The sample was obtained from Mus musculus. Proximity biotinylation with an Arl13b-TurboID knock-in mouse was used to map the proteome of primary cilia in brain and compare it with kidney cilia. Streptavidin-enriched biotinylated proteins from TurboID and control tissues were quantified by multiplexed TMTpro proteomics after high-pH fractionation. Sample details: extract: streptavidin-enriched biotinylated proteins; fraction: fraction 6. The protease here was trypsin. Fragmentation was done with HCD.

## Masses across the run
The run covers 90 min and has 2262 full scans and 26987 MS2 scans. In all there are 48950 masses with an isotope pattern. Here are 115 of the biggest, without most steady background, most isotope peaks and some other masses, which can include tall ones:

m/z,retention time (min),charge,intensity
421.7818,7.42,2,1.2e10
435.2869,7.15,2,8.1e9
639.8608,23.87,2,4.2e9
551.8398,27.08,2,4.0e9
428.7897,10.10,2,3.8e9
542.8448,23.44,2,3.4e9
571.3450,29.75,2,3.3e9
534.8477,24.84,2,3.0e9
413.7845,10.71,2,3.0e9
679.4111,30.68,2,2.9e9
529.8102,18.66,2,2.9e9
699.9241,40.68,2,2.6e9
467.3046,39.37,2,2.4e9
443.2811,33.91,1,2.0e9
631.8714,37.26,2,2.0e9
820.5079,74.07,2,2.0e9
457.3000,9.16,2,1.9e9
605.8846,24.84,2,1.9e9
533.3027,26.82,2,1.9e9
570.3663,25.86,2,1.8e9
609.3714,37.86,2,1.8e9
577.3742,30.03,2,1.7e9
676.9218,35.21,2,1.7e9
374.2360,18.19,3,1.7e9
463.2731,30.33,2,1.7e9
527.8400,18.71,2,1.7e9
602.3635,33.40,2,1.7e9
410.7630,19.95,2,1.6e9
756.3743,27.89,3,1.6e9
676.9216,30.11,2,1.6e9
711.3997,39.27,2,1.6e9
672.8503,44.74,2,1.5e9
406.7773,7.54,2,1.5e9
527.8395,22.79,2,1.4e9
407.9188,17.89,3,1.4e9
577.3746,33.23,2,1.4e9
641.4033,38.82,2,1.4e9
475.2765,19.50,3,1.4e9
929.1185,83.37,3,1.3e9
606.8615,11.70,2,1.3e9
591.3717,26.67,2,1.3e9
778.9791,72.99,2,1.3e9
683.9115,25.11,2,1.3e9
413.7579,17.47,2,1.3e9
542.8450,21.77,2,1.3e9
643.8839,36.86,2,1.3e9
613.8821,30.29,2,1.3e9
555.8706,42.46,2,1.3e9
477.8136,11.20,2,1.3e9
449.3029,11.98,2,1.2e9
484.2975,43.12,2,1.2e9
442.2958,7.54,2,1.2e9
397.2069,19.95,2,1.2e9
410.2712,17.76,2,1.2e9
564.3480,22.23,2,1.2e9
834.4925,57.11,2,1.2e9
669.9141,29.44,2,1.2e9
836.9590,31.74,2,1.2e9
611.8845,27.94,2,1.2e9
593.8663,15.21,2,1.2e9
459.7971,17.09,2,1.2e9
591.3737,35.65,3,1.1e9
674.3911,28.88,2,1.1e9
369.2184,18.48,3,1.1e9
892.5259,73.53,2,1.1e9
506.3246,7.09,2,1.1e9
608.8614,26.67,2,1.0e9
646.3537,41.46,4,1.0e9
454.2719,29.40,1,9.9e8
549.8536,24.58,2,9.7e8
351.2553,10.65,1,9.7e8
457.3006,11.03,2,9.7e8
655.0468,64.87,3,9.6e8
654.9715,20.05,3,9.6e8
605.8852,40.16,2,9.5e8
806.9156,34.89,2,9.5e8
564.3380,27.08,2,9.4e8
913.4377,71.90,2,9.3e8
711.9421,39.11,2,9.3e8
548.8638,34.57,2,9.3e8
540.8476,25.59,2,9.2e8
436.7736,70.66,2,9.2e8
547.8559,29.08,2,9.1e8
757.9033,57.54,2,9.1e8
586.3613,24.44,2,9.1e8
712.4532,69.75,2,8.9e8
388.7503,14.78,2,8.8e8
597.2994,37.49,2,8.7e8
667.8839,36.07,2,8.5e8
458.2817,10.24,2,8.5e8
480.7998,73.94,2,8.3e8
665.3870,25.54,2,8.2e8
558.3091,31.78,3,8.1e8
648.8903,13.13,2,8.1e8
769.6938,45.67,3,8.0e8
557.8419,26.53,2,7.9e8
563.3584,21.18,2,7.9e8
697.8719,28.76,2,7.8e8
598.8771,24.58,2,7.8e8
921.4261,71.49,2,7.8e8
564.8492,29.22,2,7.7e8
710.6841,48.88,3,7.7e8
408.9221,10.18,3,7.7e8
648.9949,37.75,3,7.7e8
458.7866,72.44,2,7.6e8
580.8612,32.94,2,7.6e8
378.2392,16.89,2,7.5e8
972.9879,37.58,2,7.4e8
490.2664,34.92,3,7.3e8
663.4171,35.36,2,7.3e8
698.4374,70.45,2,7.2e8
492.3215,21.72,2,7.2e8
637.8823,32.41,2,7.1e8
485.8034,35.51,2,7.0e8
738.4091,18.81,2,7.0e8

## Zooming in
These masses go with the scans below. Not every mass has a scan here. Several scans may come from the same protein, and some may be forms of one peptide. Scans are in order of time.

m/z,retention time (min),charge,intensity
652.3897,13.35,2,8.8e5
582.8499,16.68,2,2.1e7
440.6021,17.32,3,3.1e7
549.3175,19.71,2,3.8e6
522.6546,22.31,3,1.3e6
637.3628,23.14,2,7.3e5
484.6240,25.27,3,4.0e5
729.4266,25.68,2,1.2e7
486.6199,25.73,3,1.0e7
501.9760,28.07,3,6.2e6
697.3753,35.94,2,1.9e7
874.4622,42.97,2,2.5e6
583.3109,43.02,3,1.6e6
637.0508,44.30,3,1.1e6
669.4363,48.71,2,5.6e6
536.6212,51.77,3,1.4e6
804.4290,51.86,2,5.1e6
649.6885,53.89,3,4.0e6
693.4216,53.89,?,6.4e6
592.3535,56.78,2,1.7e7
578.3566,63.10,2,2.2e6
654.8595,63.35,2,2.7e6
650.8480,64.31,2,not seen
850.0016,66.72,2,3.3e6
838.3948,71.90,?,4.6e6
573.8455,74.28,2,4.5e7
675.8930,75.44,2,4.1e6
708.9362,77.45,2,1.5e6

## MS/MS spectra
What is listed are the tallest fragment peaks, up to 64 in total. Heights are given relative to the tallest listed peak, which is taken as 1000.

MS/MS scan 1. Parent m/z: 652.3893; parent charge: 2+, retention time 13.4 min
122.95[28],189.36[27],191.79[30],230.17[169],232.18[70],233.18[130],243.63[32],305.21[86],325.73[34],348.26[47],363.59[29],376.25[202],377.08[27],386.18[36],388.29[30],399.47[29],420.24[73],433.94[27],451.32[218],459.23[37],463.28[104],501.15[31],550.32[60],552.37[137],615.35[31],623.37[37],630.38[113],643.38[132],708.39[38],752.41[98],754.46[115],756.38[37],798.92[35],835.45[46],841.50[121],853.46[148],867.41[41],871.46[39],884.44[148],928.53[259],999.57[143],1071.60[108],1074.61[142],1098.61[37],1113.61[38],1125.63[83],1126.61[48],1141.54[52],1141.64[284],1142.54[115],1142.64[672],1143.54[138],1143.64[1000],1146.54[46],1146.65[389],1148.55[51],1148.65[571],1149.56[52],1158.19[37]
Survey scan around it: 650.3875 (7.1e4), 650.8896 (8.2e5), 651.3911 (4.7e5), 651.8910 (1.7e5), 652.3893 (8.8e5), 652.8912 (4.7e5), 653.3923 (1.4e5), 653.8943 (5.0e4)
Peaks accounted for: 305.21: cleaved tag, 348.26: a1, 376.25: b1, 451.32: y1, 463.28: b2, 550.32: b3, 552.37: y2, 643.38: prec-18^2, 752.41: b5, 754.46: y4, 835.45: b6-18, 841.50: y5, 853.46: b6, 928.53: y6
Hits:
1) [TMTpro]-ASSTTTK[TMTpro], probability 99%

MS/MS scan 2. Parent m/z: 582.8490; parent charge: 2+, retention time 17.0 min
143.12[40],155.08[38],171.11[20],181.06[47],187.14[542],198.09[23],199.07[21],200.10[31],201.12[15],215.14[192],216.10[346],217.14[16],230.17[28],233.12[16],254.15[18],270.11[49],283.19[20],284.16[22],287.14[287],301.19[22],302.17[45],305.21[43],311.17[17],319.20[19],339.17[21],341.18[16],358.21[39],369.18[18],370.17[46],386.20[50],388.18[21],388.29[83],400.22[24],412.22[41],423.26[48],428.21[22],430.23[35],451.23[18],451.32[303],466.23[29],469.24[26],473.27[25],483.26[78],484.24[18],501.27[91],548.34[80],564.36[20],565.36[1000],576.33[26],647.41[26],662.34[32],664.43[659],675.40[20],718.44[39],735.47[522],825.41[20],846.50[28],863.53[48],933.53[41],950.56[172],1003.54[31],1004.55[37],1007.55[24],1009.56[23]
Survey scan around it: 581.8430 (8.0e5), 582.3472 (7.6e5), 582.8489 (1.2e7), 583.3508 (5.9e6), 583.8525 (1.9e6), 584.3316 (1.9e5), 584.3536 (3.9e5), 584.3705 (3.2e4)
Peaks accounted for: 143.12: internal AV-28, 171.11: internal AV, 187.14: a2, 198.09: internal SQ-18, 200.10: internal QA, 201.12: internal IS, 215.14: b2, 216.10: internal SQ, 284.16: b3-18, 287.14: internal SQA, 302.17: b3, 305.21: cleaved tag, 386.20: internal SQAV, 400.22: internal ISQA, 412.22: b4-18, 430.23: b4, 451.32: y1, 473.27: a5, 483.26: b5-18, 484.24: b5-17, 501.27: b5, 548.34: y2-17, 565.36: y2, 647.41: y3-17, 664.43: y3, 718.44: y4-17, 735.47: y4, 846.50: y5-17, 863.53: y5, 933.53: y6-17, 950.56: y6
Hits:
1) TISQAVNK[TMTpro], probability 99%

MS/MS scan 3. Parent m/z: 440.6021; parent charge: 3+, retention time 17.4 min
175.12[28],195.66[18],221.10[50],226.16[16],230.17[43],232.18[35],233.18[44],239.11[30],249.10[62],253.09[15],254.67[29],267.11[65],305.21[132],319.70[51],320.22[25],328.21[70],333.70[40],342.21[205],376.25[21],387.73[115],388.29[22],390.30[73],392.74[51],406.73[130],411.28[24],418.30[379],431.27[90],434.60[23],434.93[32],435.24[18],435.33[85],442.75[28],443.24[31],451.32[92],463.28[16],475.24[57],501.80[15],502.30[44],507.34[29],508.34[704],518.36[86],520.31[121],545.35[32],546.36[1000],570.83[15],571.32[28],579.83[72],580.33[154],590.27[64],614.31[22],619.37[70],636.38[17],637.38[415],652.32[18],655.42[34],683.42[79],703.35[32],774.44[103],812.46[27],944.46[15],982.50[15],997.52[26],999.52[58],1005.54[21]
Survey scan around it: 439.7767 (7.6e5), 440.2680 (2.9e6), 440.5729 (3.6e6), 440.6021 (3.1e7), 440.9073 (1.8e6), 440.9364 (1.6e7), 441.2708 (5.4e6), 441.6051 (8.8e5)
Peaks accounted for: 226.16: y1^2, 239.11: internal HE-28, 249.10: internal HE-18, 254.67: y2^2, 267.11: internal HE, 305.21: cleaved tag, 342.21: b4^2, 387.73: y4^2, 390.30: a1, 406.73: b5^2, 418.30: b1, 434.60: prec-18^3, 434.93: prec-17^3, 435.24: b6^2, 442.75: y6-18^2, 443.24: y6-17^2, 451.32: y1, 508.34: y2, 518.36: a3, 546.36: b3, 619.37: y3-18, 637.38: y3, 655.42: a4, 683.42: b4, 774.44: y4, 812.46: b5
Hits:
1) [TMTpro]-LAGHEGK[TMTpro], probability 95%

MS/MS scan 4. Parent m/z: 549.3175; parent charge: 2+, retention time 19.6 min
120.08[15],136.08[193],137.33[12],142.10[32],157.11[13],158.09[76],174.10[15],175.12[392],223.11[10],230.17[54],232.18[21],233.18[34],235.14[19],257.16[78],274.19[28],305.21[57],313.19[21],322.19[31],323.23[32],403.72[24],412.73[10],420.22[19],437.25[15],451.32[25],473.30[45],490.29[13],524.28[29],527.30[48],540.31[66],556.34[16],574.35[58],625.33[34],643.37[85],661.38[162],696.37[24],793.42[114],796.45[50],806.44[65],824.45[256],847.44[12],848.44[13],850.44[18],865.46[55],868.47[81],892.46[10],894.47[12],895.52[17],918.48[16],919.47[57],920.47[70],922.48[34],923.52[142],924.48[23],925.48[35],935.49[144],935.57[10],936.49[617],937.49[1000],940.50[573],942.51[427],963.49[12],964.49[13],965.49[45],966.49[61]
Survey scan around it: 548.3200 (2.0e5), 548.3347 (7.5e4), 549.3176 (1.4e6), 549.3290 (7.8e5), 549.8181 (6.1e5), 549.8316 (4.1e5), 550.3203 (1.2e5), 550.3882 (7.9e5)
Peaks accounted for: 136.08: immonium Y, 157.11: y1-18, 158.09: y1-17, 175.12: y1, 257.16: y2-17, 274.19: y2, 305.21: cleaved tag, 420.22: y3-17, 437.25: y3, 473.30: b2, 524.28: y4, 540.31: prec-18^2, 556.34: b3-18, 574.35: b3, 625.33: y5, 643.37: b4-18, 661.38: b4, 696.37: y6, 796.45: a5, 806.44: b5-18, 824.45: b5, 895.52: a6, 923.52: b6
Hits:
1) [TMTpro]-PATSYVR, probability 99%

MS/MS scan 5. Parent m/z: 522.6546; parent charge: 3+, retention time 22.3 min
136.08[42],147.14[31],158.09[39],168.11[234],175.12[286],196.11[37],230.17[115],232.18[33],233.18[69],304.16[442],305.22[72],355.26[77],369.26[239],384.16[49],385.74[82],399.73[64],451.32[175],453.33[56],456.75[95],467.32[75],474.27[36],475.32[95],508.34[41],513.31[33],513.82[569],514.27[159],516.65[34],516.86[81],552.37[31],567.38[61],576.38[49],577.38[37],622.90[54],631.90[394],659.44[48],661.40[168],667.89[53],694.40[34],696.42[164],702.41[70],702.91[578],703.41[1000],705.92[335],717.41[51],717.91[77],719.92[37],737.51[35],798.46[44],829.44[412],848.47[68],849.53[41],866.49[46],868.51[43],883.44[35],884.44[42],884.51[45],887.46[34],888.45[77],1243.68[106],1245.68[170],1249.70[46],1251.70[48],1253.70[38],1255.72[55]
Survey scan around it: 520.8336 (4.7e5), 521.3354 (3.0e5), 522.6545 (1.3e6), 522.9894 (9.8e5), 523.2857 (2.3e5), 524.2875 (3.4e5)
Peaks accounted for: 158.09: y1-17, 175.12: y1, 304.16: y2, 305.22: cleaved tag, 369.26: b1^2, 467.32: b3^2, 508.34: b4-17^2, 516.65: prec-18^3, 516.86: b4^2, 567.38: b5^2, 622.90: b6-18^2, 631.90: b6^2, 696.42: b7^2, 737.51: b1, 829.44: y7
Hits:
1) [TMTpro]-K[TMTpro]PVVTEER, probability 98%

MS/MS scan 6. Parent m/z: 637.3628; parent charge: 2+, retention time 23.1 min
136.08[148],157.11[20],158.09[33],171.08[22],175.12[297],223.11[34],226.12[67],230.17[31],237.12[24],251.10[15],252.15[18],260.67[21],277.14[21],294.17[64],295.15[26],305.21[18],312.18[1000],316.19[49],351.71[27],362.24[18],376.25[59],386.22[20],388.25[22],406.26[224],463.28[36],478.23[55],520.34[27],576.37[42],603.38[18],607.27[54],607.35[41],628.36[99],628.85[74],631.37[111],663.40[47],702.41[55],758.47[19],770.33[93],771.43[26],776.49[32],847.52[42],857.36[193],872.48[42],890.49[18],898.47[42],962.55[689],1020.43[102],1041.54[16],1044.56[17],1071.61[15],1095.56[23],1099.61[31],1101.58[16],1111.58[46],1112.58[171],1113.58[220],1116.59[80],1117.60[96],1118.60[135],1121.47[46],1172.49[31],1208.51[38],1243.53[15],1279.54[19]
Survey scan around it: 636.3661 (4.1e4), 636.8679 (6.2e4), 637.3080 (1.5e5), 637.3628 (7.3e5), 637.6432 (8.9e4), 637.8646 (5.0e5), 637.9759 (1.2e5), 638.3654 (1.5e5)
Peaks accounted for: 157.11: y1-18, 158.09: y1-17, 175.12: y1, 294.17: y2-18, 295.15: y2-17, 305.21: cleaved tag, 312.18: y2, 376.25: b1, 463.28: b2, 576.37: b3, 628.36: prec-18^2, 628.85: prec-17^2, 663.40: b4, 758.47: b5-18, 776.49: b5, 847.52: b6, 898.47: y8, 962.55: b7, 1071.61: a8, 1099.61: b8
Hits:
1) [TMTpro]-ASLSLADHR, probability 99%

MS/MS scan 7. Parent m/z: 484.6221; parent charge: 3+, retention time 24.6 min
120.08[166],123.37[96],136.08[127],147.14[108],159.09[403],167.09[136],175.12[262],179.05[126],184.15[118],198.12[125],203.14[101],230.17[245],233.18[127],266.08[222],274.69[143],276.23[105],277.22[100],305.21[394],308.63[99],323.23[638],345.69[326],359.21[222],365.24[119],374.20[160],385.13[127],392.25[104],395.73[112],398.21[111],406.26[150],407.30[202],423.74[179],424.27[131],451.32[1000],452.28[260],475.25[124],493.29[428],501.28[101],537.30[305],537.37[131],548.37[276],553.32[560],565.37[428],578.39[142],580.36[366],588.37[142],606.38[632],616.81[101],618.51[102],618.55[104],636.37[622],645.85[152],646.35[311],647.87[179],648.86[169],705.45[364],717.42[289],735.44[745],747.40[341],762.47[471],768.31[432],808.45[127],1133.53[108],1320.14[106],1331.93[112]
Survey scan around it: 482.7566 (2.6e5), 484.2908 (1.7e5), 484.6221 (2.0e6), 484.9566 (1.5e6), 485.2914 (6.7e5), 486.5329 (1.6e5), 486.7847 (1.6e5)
Peaks accounted for: 305.21: cleaved tag, 359.21: y3^2, 406.26: b1, 451.32: y1, 501.28: b6^2, 537.30: b2, 580.36: y2, 636.37: b3, 717.42: y3, 735.44: b4
Hits:
1) [TMTpro]-TMVVHEK[TMTpro], probability 85%
2) another sequence or form, probability 15%

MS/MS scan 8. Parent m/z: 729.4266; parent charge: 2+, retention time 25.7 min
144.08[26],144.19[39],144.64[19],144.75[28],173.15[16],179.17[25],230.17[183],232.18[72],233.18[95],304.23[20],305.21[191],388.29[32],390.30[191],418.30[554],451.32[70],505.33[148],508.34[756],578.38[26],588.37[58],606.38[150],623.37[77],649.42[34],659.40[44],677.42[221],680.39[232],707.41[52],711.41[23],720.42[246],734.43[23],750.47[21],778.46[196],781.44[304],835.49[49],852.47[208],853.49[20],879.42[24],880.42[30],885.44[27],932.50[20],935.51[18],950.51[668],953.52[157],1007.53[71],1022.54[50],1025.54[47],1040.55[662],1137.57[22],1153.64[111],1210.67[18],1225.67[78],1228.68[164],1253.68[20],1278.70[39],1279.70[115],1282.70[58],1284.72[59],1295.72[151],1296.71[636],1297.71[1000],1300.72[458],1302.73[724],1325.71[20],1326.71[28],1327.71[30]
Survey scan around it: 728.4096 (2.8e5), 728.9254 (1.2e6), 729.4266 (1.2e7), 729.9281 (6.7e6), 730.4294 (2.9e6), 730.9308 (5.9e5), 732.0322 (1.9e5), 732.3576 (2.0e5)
Peaks accounted for: 305.21: cleaved tag, 390.30: a1, 418.30: b1, 451.32: y1, 505.33: b2, 508.34: y2, 578.38: a3, 588.37: b3-18, 606.38: b3, 623.37: y3, 649.42: a4, 659.40: b4-18, 677.42: b4, 680.39: y4, 720.42: prec-18^2, 750.47: a5, 778.46: b5, 781.44: y5, 835.49: b6, 852.47: y6, 932.50: b7-18, 935.51: y7-18, 950.51: b7, 953.52: y7, 1007.53: b8, 1022.54: y8-18, 1040.55: y8
Hits:
1) [TMTpro]-ISTATGDGK[TMTpro], probability 99%

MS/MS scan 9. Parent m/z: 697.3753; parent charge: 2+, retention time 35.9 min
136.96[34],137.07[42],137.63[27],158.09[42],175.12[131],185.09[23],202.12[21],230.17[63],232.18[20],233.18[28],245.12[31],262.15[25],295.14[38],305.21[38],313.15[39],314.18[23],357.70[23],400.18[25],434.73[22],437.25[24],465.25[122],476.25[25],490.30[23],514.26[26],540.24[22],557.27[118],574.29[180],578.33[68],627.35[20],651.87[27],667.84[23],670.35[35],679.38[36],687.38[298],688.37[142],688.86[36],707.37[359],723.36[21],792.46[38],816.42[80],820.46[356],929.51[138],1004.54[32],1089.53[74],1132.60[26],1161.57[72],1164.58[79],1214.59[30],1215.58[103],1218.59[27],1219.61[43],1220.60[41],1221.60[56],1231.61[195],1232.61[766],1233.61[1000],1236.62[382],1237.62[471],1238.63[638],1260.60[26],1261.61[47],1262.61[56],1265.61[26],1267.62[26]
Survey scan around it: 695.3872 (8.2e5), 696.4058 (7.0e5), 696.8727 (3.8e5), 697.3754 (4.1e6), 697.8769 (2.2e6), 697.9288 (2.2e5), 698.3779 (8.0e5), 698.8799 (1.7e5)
Peaks accounted for: 158.09: y1-17, 175.12: y1, 245.12: y2-17, 262.15: y2, 295.14: internal PSQ-18, 305.21: cleaved tag, 313.15: internal PSQ, 400.18: internal PSQS, 437.25: a1, 465.25: b1, 557.27: y5-17, 574.29: y5, 578.33: b2, 670.35: y6-17, 679.38: a3, 687.38: y6, 688.37: prec-18^2, 688.86: prec-17^2, 707.37: b3, 792.46: a4, 816.42: y7, 820.46: b4, 929.51: y8, 1004.54: b6, 1132.60: b7
Hits:
1) [TMTpro]-C[Carbamidomethyl]LELPSQSR, probability 99%

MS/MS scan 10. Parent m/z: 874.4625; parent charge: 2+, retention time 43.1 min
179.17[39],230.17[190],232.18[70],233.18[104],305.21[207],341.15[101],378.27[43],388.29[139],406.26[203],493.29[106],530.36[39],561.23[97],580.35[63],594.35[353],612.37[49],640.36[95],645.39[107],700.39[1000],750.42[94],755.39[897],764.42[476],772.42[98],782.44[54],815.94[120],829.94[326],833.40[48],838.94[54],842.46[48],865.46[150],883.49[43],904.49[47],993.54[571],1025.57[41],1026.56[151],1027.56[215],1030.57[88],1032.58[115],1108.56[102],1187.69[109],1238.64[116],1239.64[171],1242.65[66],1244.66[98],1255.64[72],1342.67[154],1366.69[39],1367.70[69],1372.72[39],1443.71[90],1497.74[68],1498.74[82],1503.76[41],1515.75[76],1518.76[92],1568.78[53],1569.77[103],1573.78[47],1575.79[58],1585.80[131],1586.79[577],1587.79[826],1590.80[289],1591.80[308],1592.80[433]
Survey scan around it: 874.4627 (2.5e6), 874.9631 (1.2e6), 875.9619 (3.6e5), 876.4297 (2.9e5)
Peaks accounted for: 305.21: cleaved tag, 341.15: internal PDQ, 378.27: a1, 406.26: b1, 493.29: b2, 530.36: internal K[TMTpro]P, 561.23: y5, 594.35: b5^2, 612.37: a3, 640.36: b3, 645.39: internal DK[TMTpro]P, 700.39: b7^2, 755.39: b4, 764.42: b8^2, 782.44: internal SFDK[TMTpro], 829.94: b9^2, 865.46: prec-18^2, 993.54: y6, 1108.56: y7, 1187.69: b5, 1255.64: y8, 1342.67: y9
Hits:
1) [TMTpro]-TSFDK[TMTpro]PDQMA, probability 99%

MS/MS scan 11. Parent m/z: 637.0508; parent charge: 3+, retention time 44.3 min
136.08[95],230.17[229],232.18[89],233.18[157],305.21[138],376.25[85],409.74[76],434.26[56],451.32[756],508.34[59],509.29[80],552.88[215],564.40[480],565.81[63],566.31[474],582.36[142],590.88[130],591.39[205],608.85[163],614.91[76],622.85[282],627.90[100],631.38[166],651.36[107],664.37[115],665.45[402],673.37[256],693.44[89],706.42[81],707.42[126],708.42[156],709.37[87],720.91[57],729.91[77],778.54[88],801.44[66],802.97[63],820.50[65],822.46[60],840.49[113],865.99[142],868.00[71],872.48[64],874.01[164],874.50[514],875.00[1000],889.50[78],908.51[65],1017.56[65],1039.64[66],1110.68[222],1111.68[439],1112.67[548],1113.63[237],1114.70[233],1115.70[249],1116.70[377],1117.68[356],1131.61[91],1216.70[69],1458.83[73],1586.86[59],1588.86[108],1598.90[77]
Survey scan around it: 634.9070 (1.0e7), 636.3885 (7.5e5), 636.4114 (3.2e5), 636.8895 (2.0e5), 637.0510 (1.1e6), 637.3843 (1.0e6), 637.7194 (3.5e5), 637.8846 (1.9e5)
Peaks accounted for: 305.21: cleaved tag, 409.74: b4^2, 451.32: y1, 509.29: b6^2, 564.40: y2, 566.31: b7^2, 622.85: b8^2, 631.38: prec-17^3, 664.37: b9-18^2, 665.45: y3, 673.37: b9^2, 720.91: b10-18^2, 729.91: b10^2, 778.54: y4, 801.44: b4-17, 872.48: b5-17, 889.50: b5, 1017.56: b6, 1131.61: b7, 1458.83: b10
Hits:
1) [TMTpro]-VREEAQNLTLK[TMTpro], probability 99%

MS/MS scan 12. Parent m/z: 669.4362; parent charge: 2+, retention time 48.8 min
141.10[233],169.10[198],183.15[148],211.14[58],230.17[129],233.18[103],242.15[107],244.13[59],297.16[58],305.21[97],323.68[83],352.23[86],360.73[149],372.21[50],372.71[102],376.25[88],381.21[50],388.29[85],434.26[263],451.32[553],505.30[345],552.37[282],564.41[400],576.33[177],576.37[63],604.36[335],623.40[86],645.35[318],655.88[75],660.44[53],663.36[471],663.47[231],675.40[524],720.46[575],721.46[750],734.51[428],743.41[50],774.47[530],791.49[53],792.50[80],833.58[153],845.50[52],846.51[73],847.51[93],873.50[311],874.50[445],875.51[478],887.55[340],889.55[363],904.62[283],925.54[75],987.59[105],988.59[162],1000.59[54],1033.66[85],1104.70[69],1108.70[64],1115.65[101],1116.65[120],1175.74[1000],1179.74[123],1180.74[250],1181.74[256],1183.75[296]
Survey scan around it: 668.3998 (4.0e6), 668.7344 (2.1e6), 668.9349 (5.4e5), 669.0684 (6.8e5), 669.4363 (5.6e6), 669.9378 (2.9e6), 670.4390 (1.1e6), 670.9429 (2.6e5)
Peaks accounted for: 242.15: internal AVA, 305.21: cleaved tag, 434.26: b1, 451.32: y1, 505.30: b2, 564.41: y2, 576.37: a3, 604.36: b3, 660.44: prec-18^2, 663.47: y3, 675.40: b4, 734.51: y4, 774.47: b5, 833.58: y5, 887.55: b6, 904.62: y6
Hits:
1) [TMTpro]-EAVAVLK[TMTpro], probability 99%

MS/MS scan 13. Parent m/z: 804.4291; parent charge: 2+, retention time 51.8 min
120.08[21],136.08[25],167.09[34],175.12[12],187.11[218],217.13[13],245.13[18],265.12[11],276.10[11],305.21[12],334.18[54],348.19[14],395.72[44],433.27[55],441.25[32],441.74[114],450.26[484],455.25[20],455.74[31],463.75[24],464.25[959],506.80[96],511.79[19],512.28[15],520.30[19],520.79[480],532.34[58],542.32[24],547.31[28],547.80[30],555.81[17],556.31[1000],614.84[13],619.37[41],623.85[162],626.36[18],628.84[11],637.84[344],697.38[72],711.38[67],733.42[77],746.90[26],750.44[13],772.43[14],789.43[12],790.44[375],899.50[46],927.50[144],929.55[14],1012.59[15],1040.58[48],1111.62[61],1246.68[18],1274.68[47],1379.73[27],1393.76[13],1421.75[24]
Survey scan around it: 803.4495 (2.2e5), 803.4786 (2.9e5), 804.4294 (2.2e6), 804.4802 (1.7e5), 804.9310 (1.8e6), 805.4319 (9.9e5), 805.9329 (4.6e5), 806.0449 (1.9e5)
Peaks accounted for: 120.08: immonium F, 136.08: immonium Y, 187.11: y2, 217.13: internal FP-28, 245.13: internal FP, 305.21: cleaved tag, 334.18: y3, 348.19: internal IAY, 433.27: b1, 455.25: b6-18^2, 455.74: b6-17^2, 464.25: b6^2, 511.79: b7-18^2, 512.28: b7-17^2, 520.79: b7^2, 532.34: b2, 547.31: b8-18^2, 547.80: b8-17^2, 556.31: b8^2, 619.37: b3, 628.84: b9-18^2, 637.84: b9^2, 711.38: b10^2, 733.42: b4, 772.43: b5-18, 790.44: b5, 899.50: a6, 927.50: b6, 1012.59: a7, 1040.58: b7, 1111.62: b8, 1246.68: a9, 1274.68: b9, 1393.76: a10, 1421.75: b10
Hits:
1) [TMTpro]-QVSNGHIAYFPA, probability 99%

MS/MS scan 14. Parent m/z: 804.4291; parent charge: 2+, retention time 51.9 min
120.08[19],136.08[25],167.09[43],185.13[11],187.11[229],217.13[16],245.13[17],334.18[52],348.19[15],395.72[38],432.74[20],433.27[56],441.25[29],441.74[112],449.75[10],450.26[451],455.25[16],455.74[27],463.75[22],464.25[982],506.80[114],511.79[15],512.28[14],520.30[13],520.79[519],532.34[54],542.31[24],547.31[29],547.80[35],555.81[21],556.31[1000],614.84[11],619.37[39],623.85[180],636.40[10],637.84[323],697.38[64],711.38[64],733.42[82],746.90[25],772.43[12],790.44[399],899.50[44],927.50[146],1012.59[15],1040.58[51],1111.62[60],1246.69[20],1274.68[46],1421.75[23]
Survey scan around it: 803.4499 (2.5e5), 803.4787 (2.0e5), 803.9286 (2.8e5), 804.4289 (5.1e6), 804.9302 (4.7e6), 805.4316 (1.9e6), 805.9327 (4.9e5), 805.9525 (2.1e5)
Same precursor as scan 13 and at about the same time. Shared peaks include that scan's b8, b8^2, b9, b9^2, b10, b10^2, y2 and y3.
Peaks accounted for: 120.08: immonium F, 136.08: immonium Y, 185.13: internal IA, 187.11: y2, 217.13: internal FP-28, 245.13: internal FP, 334.18: y3, 348.19: internal IAY, 433.27: b1, 455.25: b6-18^2, 455.74: b6-17^2, 464.25: b6^2, 511.79: b7-18^2, 512.28: b7-17^2, 520.79: b7^2, 532.34: b2, 547.31: b8-18^2, 547.80: b8-17^2, 556.31: b8^2, 619.37: b3, 637.84: b9^2, 711.38: b10^2, 733.42: b4, 772.43: b5-18, 790.44: b5, 899.50: a6, 927.50: b6, 1012.59: a7, 1040.58: b7, 1111.62: b8, 1246.69: a9, 1274.68: b9, 1421.75: b10
Hits:
1) [TMTpro]-QVSNGHIAYFPA, probability 99%

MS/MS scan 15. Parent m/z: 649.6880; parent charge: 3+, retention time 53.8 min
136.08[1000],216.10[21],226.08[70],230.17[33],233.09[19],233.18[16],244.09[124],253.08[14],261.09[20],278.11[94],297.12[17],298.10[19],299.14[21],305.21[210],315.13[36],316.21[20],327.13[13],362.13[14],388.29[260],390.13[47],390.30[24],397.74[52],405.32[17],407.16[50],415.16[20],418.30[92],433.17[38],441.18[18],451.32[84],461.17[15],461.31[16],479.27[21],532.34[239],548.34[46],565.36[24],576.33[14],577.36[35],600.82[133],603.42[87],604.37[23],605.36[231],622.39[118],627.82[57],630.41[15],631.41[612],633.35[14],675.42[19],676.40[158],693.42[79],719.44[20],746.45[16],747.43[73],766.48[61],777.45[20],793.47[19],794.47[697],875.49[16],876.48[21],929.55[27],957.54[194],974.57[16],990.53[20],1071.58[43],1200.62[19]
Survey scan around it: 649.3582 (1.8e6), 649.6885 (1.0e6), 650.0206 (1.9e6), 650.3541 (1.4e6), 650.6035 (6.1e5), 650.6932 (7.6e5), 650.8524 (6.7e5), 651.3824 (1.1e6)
Peaks accounted for: no assignments
Hits: not identified

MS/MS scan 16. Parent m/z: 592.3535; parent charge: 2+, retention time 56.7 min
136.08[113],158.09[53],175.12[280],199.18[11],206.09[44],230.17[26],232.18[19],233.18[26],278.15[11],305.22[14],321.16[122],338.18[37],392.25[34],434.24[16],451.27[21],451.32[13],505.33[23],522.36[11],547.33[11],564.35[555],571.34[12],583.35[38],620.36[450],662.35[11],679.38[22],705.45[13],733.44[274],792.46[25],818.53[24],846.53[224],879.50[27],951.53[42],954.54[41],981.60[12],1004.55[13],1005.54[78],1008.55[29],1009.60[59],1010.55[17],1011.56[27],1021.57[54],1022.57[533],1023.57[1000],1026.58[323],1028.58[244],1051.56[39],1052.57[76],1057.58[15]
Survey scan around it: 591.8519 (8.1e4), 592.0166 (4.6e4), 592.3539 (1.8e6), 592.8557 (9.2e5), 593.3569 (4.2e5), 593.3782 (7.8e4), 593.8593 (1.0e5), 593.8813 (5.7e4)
Peaks accounted for: 136.08: immonium Y, 158.09: y1-17, 175.12: y1, 305.22: cleaved tag, 321.16: y2-17, 338.18: y2, 392.25: b1, 434.24: y3-17, 451.27: y3, 505.33: b2, 547.33: y4-17, 564.35: y4, 583.35: prec-18^2, 620.36: b3, 662.35: y5-17, 679.38: y5, 705.45: a4, 733.44: b4, 792.46: y6, 818.53: a5, 846.53: b5, 1009.60: b6
Hits:
1) [TMTpro]-SLDLIYR, probability 99%

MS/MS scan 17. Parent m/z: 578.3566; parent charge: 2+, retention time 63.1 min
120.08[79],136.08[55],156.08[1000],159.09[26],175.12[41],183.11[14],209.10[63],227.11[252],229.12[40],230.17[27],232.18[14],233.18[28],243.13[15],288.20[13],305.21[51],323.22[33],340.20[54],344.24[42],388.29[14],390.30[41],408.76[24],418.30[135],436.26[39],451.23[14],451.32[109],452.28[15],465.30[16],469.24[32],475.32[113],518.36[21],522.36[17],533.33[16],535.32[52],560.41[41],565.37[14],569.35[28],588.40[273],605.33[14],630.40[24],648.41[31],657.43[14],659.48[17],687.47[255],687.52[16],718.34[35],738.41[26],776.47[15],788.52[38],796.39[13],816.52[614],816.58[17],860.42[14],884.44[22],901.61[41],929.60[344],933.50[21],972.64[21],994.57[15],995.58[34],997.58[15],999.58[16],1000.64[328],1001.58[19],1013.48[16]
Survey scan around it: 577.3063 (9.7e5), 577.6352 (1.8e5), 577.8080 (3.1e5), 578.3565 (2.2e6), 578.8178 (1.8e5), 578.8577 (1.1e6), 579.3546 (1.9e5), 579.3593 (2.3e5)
Peaks accounted for: 156.08: y1, 209.10: y2-18, 227.11: y2, 229.12: internal VE, 243.13: internal EL, 305.21: cleaved tag, 340.20: y3, 390.30: a1, 418.30: b1, 451.23: y4-18, 469.24: y4, 475.32: b2, 560.41: a3, 569.35: prec-18^2, 588.40: b3, 659.48: a4, 687.47: b4, 738.41: y7, 788.52: a5, 816.52: b5, 901.61: a6, 929.60: b6, 972.64: a7, 1000.64: b7
Hits:
1) [TMTpro]-IGIVELAH, probability 99%

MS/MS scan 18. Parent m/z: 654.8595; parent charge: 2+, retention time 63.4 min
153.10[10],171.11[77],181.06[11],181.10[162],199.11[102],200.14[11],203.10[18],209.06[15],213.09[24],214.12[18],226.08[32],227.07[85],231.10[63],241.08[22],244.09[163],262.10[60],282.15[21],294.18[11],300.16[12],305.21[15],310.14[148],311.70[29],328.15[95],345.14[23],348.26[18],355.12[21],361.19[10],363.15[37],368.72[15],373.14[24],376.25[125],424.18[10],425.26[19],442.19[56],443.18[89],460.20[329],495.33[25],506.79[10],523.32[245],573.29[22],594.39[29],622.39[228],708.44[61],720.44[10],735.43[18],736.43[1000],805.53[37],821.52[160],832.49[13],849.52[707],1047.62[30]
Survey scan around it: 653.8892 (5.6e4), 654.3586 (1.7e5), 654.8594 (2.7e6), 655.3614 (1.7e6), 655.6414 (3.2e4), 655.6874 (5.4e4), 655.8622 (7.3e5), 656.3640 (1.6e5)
Peaks accounted for: 171.11: internal PT-28, 181.10: internal PT-18, 199.11: internal PT, 203.10: internal TE-28, 213.09: internal TE-18, 214.12: internal VN, 231.10: internal TE, 244.09: y2-18, 262.10: y2, 305.21: cleaved tag, 310.14: internal PTE-18, 328.15: internal PTE, 345.14: y3-18, 348.26: a1, 361.19: internal FVN, 363.15: y3, 376.25: b1, 442.19: y4-18, 443.18: y4-17, 460.20: y4, 495.33: a2, 523.32: b2, 573.29: y5, 594.39: a3, 622.39: b3, 708.44: a4, 736.43: b4, 821.52: a5, 832.49: b5-17, 849.52: b5, 1047.62: b7
Hits:
1) [TMTpro]-AFVNLPTEN, probability 99%

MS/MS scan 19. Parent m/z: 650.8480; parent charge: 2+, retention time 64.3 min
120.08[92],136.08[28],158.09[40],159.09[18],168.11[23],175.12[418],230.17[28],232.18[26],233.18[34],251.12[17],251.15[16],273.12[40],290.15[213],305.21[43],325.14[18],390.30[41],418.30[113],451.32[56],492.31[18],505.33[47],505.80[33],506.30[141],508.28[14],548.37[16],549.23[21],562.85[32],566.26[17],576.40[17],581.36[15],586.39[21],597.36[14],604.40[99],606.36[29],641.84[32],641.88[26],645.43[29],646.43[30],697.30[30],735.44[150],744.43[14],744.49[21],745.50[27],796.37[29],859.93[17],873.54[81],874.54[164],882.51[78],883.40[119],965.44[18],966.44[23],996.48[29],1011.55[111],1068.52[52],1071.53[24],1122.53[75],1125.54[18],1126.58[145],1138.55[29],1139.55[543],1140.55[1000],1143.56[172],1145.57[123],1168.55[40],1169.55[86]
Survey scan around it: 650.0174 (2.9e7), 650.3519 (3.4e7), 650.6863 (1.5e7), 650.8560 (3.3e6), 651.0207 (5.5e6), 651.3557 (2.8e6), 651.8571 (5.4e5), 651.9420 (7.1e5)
Peaks accounted for: 120.08: immonium F, 158.09: y1-17, 175.12: y1, 273.12: y2-17, 290.15: y2, 305.21: cleaved tag, 390.30: a1, 418.30: b1, 505.33: b2, 549.23: y4-17, 566.26: y4, 576.40: a3, 586.39: b3-18, 604.40: b3, 641.84: prec-18^2, 697.30: y5, 735.44: b4, 796.37: y6, 882.51: b5, 883.40: y7, 1011.55: b6, 1126.58: b7
Hits:
1) [TMTpro]-LSVMFEDR, probability 99%

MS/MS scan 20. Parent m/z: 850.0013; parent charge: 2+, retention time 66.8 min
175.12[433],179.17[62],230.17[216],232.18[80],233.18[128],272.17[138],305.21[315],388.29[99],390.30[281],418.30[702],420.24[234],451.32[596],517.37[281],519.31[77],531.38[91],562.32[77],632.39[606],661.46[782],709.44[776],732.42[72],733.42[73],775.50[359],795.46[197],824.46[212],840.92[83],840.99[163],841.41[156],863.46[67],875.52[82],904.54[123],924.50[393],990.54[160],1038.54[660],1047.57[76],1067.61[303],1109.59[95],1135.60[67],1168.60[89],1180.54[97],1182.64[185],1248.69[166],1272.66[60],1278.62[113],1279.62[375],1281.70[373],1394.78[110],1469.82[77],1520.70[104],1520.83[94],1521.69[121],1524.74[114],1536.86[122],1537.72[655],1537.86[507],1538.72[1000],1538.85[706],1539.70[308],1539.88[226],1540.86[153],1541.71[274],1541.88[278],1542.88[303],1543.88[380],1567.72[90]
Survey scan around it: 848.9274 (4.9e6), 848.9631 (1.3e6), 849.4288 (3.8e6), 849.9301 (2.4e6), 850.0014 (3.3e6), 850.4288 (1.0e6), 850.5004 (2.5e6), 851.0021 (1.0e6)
Peaks accounted for: 305.21: cleaved tag, 390.30: a1, 418.30: b1, 451.32: y1, 517.37: b2, 632.39: b3, 661.46: y3, 775.50: y4, 795.46: b4, 840.99: prec-18^2, 904.54: y5, 924.50: b5, 1038.54: b6, 1067.61: y6, 1135.60: b7, 1182.64: y7, 1248.69: b8, 1281.70: y8
Hits:
1) [TMTpro]-IVDYENPLK[TMTpro], probability 99%

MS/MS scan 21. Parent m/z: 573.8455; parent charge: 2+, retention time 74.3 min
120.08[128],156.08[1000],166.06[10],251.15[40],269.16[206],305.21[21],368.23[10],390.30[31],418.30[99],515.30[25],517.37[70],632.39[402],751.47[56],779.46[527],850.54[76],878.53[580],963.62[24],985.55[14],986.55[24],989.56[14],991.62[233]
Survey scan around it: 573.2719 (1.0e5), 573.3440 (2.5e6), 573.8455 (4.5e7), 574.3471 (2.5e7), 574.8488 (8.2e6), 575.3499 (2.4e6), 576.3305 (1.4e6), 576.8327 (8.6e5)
Peaks accounted for: 120.08: immonium F, 156.08: y1, 251.15: y2-18, 269.16: y2, 305.21: cleaved tag, 368.23: y3, 390.30: a1, 418.30: b1, 515.30: y4, 517.37: b2, 632.39: b3, 751.47: a4, 779.46: b4, 850.54: a5, 878.53: b5, 963.62: a6, 991.62: b6
Hits:
1) [TMTpro]-LVDFVIH, probability 99%

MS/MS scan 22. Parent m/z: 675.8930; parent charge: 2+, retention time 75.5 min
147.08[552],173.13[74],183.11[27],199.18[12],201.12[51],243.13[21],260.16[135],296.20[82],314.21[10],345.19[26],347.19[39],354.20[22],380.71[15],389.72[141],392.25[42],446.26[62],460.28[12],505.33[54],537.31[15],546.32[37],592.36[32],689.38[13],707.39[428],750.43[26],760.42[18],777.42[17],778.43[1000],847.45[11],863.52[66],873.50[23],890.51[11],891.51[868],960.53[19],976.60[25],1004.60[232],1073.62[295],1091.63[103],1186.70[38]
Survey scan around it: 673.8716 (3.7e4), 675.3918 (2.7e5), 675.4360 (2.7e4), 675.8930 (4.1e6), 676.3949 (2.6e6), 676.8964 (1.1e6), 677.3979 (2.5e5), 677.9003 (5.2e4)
Peaks accounted for: 147.08: y1, 173.13: internal LS-28, 183.11: internal LS-18, 201.12: internal LS, 243.13: y2-17, 260.16: y2, 296.20: internal LIS-18, 314.21: internal LIS, 347.19: y3, 392.25: b1, 460.28: y4, 505.33: b2, 592.36: b3, 689.38: b4-18, 707.39: b4, 750.43: a5, 760.42: b5-18, 778.43: b5, 863.52: a6, 873.50: b6-18, 891.51: b6, 976.60: a7, 1004.60: b7, 1073.62: b8-18, 1091.63: b8, 1186.70: b9-18
Hits:
1) [TMTpro]-SLSDALISLQ, probability 99%

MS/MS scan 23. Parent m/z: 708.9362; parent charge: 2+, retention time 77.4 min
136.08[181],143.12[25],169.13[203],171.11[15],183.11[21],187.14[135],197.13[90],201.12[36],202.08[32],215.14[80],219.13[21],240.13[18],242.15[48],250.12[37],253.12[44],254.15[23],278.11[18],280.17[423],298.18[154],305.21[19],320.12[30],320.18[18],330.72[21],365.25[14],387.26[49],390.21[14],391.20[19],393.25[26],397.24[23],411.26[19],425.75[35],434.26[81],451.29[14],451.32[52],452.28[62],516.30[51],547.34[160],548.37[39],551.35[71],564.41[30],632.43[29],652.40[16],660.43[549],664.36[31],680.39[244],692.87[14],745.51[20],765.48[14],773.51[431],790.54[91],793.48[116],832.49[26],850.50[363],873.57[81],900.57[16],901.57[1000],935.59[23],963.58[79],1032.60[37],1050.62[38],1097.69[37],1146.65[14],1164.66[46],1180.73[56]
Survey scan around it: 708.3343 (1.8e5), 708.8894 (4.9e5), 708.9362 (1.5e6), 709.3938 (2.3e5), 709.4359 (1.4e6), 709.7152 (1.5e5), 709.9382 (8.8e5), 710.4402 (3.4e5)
Peaks accounted for: 169.13: internal PV-28, 187.14: internal TI-28, 197.13: internal PV, 201.12: y2-18, 215.14: internal TI, 219.13: y2, 242.15: internal LQ, 280.17: internal PVT-18, 298.18: internal PVT, 305.21: cleaved tag, 320.18: y3, 411.26: internal PVTI, 434.26: b1, 452.28: internal LLQP, 516.30: y5, 547.34: b2, 632.43: a3, 660.43: b3, 745.51: a4, 773.51: b4, 873.57: a5, 901.57: b5, 1097.69: b7, 1180.73: b8-18
Hits:
1) [TMTpro]-ELLLQPVTIS, probability 99%

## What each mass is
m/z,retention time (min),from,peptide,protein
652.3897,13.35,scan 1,[TMTpro]-ASSTTTK[TMTpro],Prpf4
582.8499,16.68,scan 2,TISQAVNK[TMTpro],Nckap1
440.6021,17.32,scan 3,[TMTpro]-LAGHEGK[TMTpro],Prpf4
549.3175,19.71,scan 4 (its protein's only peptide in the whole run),[TMTpro]-PATSYVR,Rpl28 (rests on one peptide)
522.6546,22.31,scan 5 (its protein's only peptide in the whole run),[TMTpro]-K[TMTpro]PVVTEER,Vps54 (rests on one peptide)
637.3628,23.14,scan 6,[TMTpro]-ASLSLADHR,Nckap1
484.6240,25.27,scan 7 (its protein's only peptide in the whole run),[TMTpro]-TMVVHEK[TMTpro],Sod1 (rests on one peptide)
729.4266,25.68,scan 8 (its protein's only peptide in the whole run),[TMTpro]-ISTATGDGK[TMTpro],Gnal (rests on one peptide)
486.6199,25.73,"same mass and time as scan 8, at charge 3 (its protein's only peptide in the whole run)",[TMTpro]-ISTATGDGK[TMTpro],Gnal (rests on one peptide)
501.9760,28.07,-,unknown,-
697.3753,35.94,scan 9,[TMTpro]-C[Carbamidomethyl]LELPSQSR,Nckap1
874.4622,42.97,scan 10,[TMTpro]-TSFDK[TMTpro]PDQMA,Nckap1
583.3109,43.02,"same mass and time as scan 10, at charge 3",[TMTpro]-TSFDK[TMTpro]PDQMA,Nckap1
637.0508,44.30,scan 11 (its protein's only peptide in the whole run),[TMTpro]-VREEAQNLTLK[TMTpro],Clasp2 (or a close relative) (rests on one peptide)
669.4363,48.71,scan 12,[TMTpro]-EAVAVLK[TMTpro],Map2
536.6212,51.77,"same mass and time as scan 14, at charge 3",[TMTpro]-QVSNGHIAYFPA,Nckap1
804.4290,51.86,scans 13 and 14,[TMTpro]-QVSNGHIAYFPA,Nckap1
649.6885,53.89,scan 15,unknown,-
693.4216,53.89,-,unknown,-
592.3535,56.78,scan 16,[TMTpro]-SLDLIYR,Prkacb (or a close relative)
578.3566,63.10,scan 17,[TMTpro]-IGIVELAH,Calb1
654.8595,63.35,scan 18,[TMTpro]-AFVNLPTEN,Nckap1
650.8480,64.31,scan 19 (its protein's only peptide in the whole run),[TMTpro]-LSVMFEDR,Atr (rests on one peptide)
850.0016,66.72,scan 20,[TMTpro]-IVDYENPLK[TMTpro],Nckap1
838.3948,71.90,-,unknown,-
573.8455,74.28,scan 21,[TMTpro]-LVDFVIH,Arpc4
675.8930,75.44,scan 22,[TMTpro]-SLSDALISLQ,Nckap1
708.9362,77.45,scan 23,[TMTpro]-ELLLQPVTIS,Arpc4

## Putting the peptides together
- Scans 1 and 3: 2 peptides of U4/U6 small nuclear ribonucleoprotein Prp4 (Prpf4, Q9DAW6). These scans cover residues 6-12 and 487-493 of its 521 residues.
- Scans 2, 6, 9, 10, 13, 14, 18, 20 and 22: 8 peptides of Nck-associated protein 1 (Nckap1, P28660). These scans cover residues 182-190, 202-211, 502-510, 556-564, 636-643, 799-810, 813-821 and 882-891 of its 1128 residues.
- Scans 21 and 23: 2 peptides of Actin-related protein 2/3 complex subunit 4 (Arpc4, P59999). These scans cover residues 45-54 and 131-137 of its 168 residues.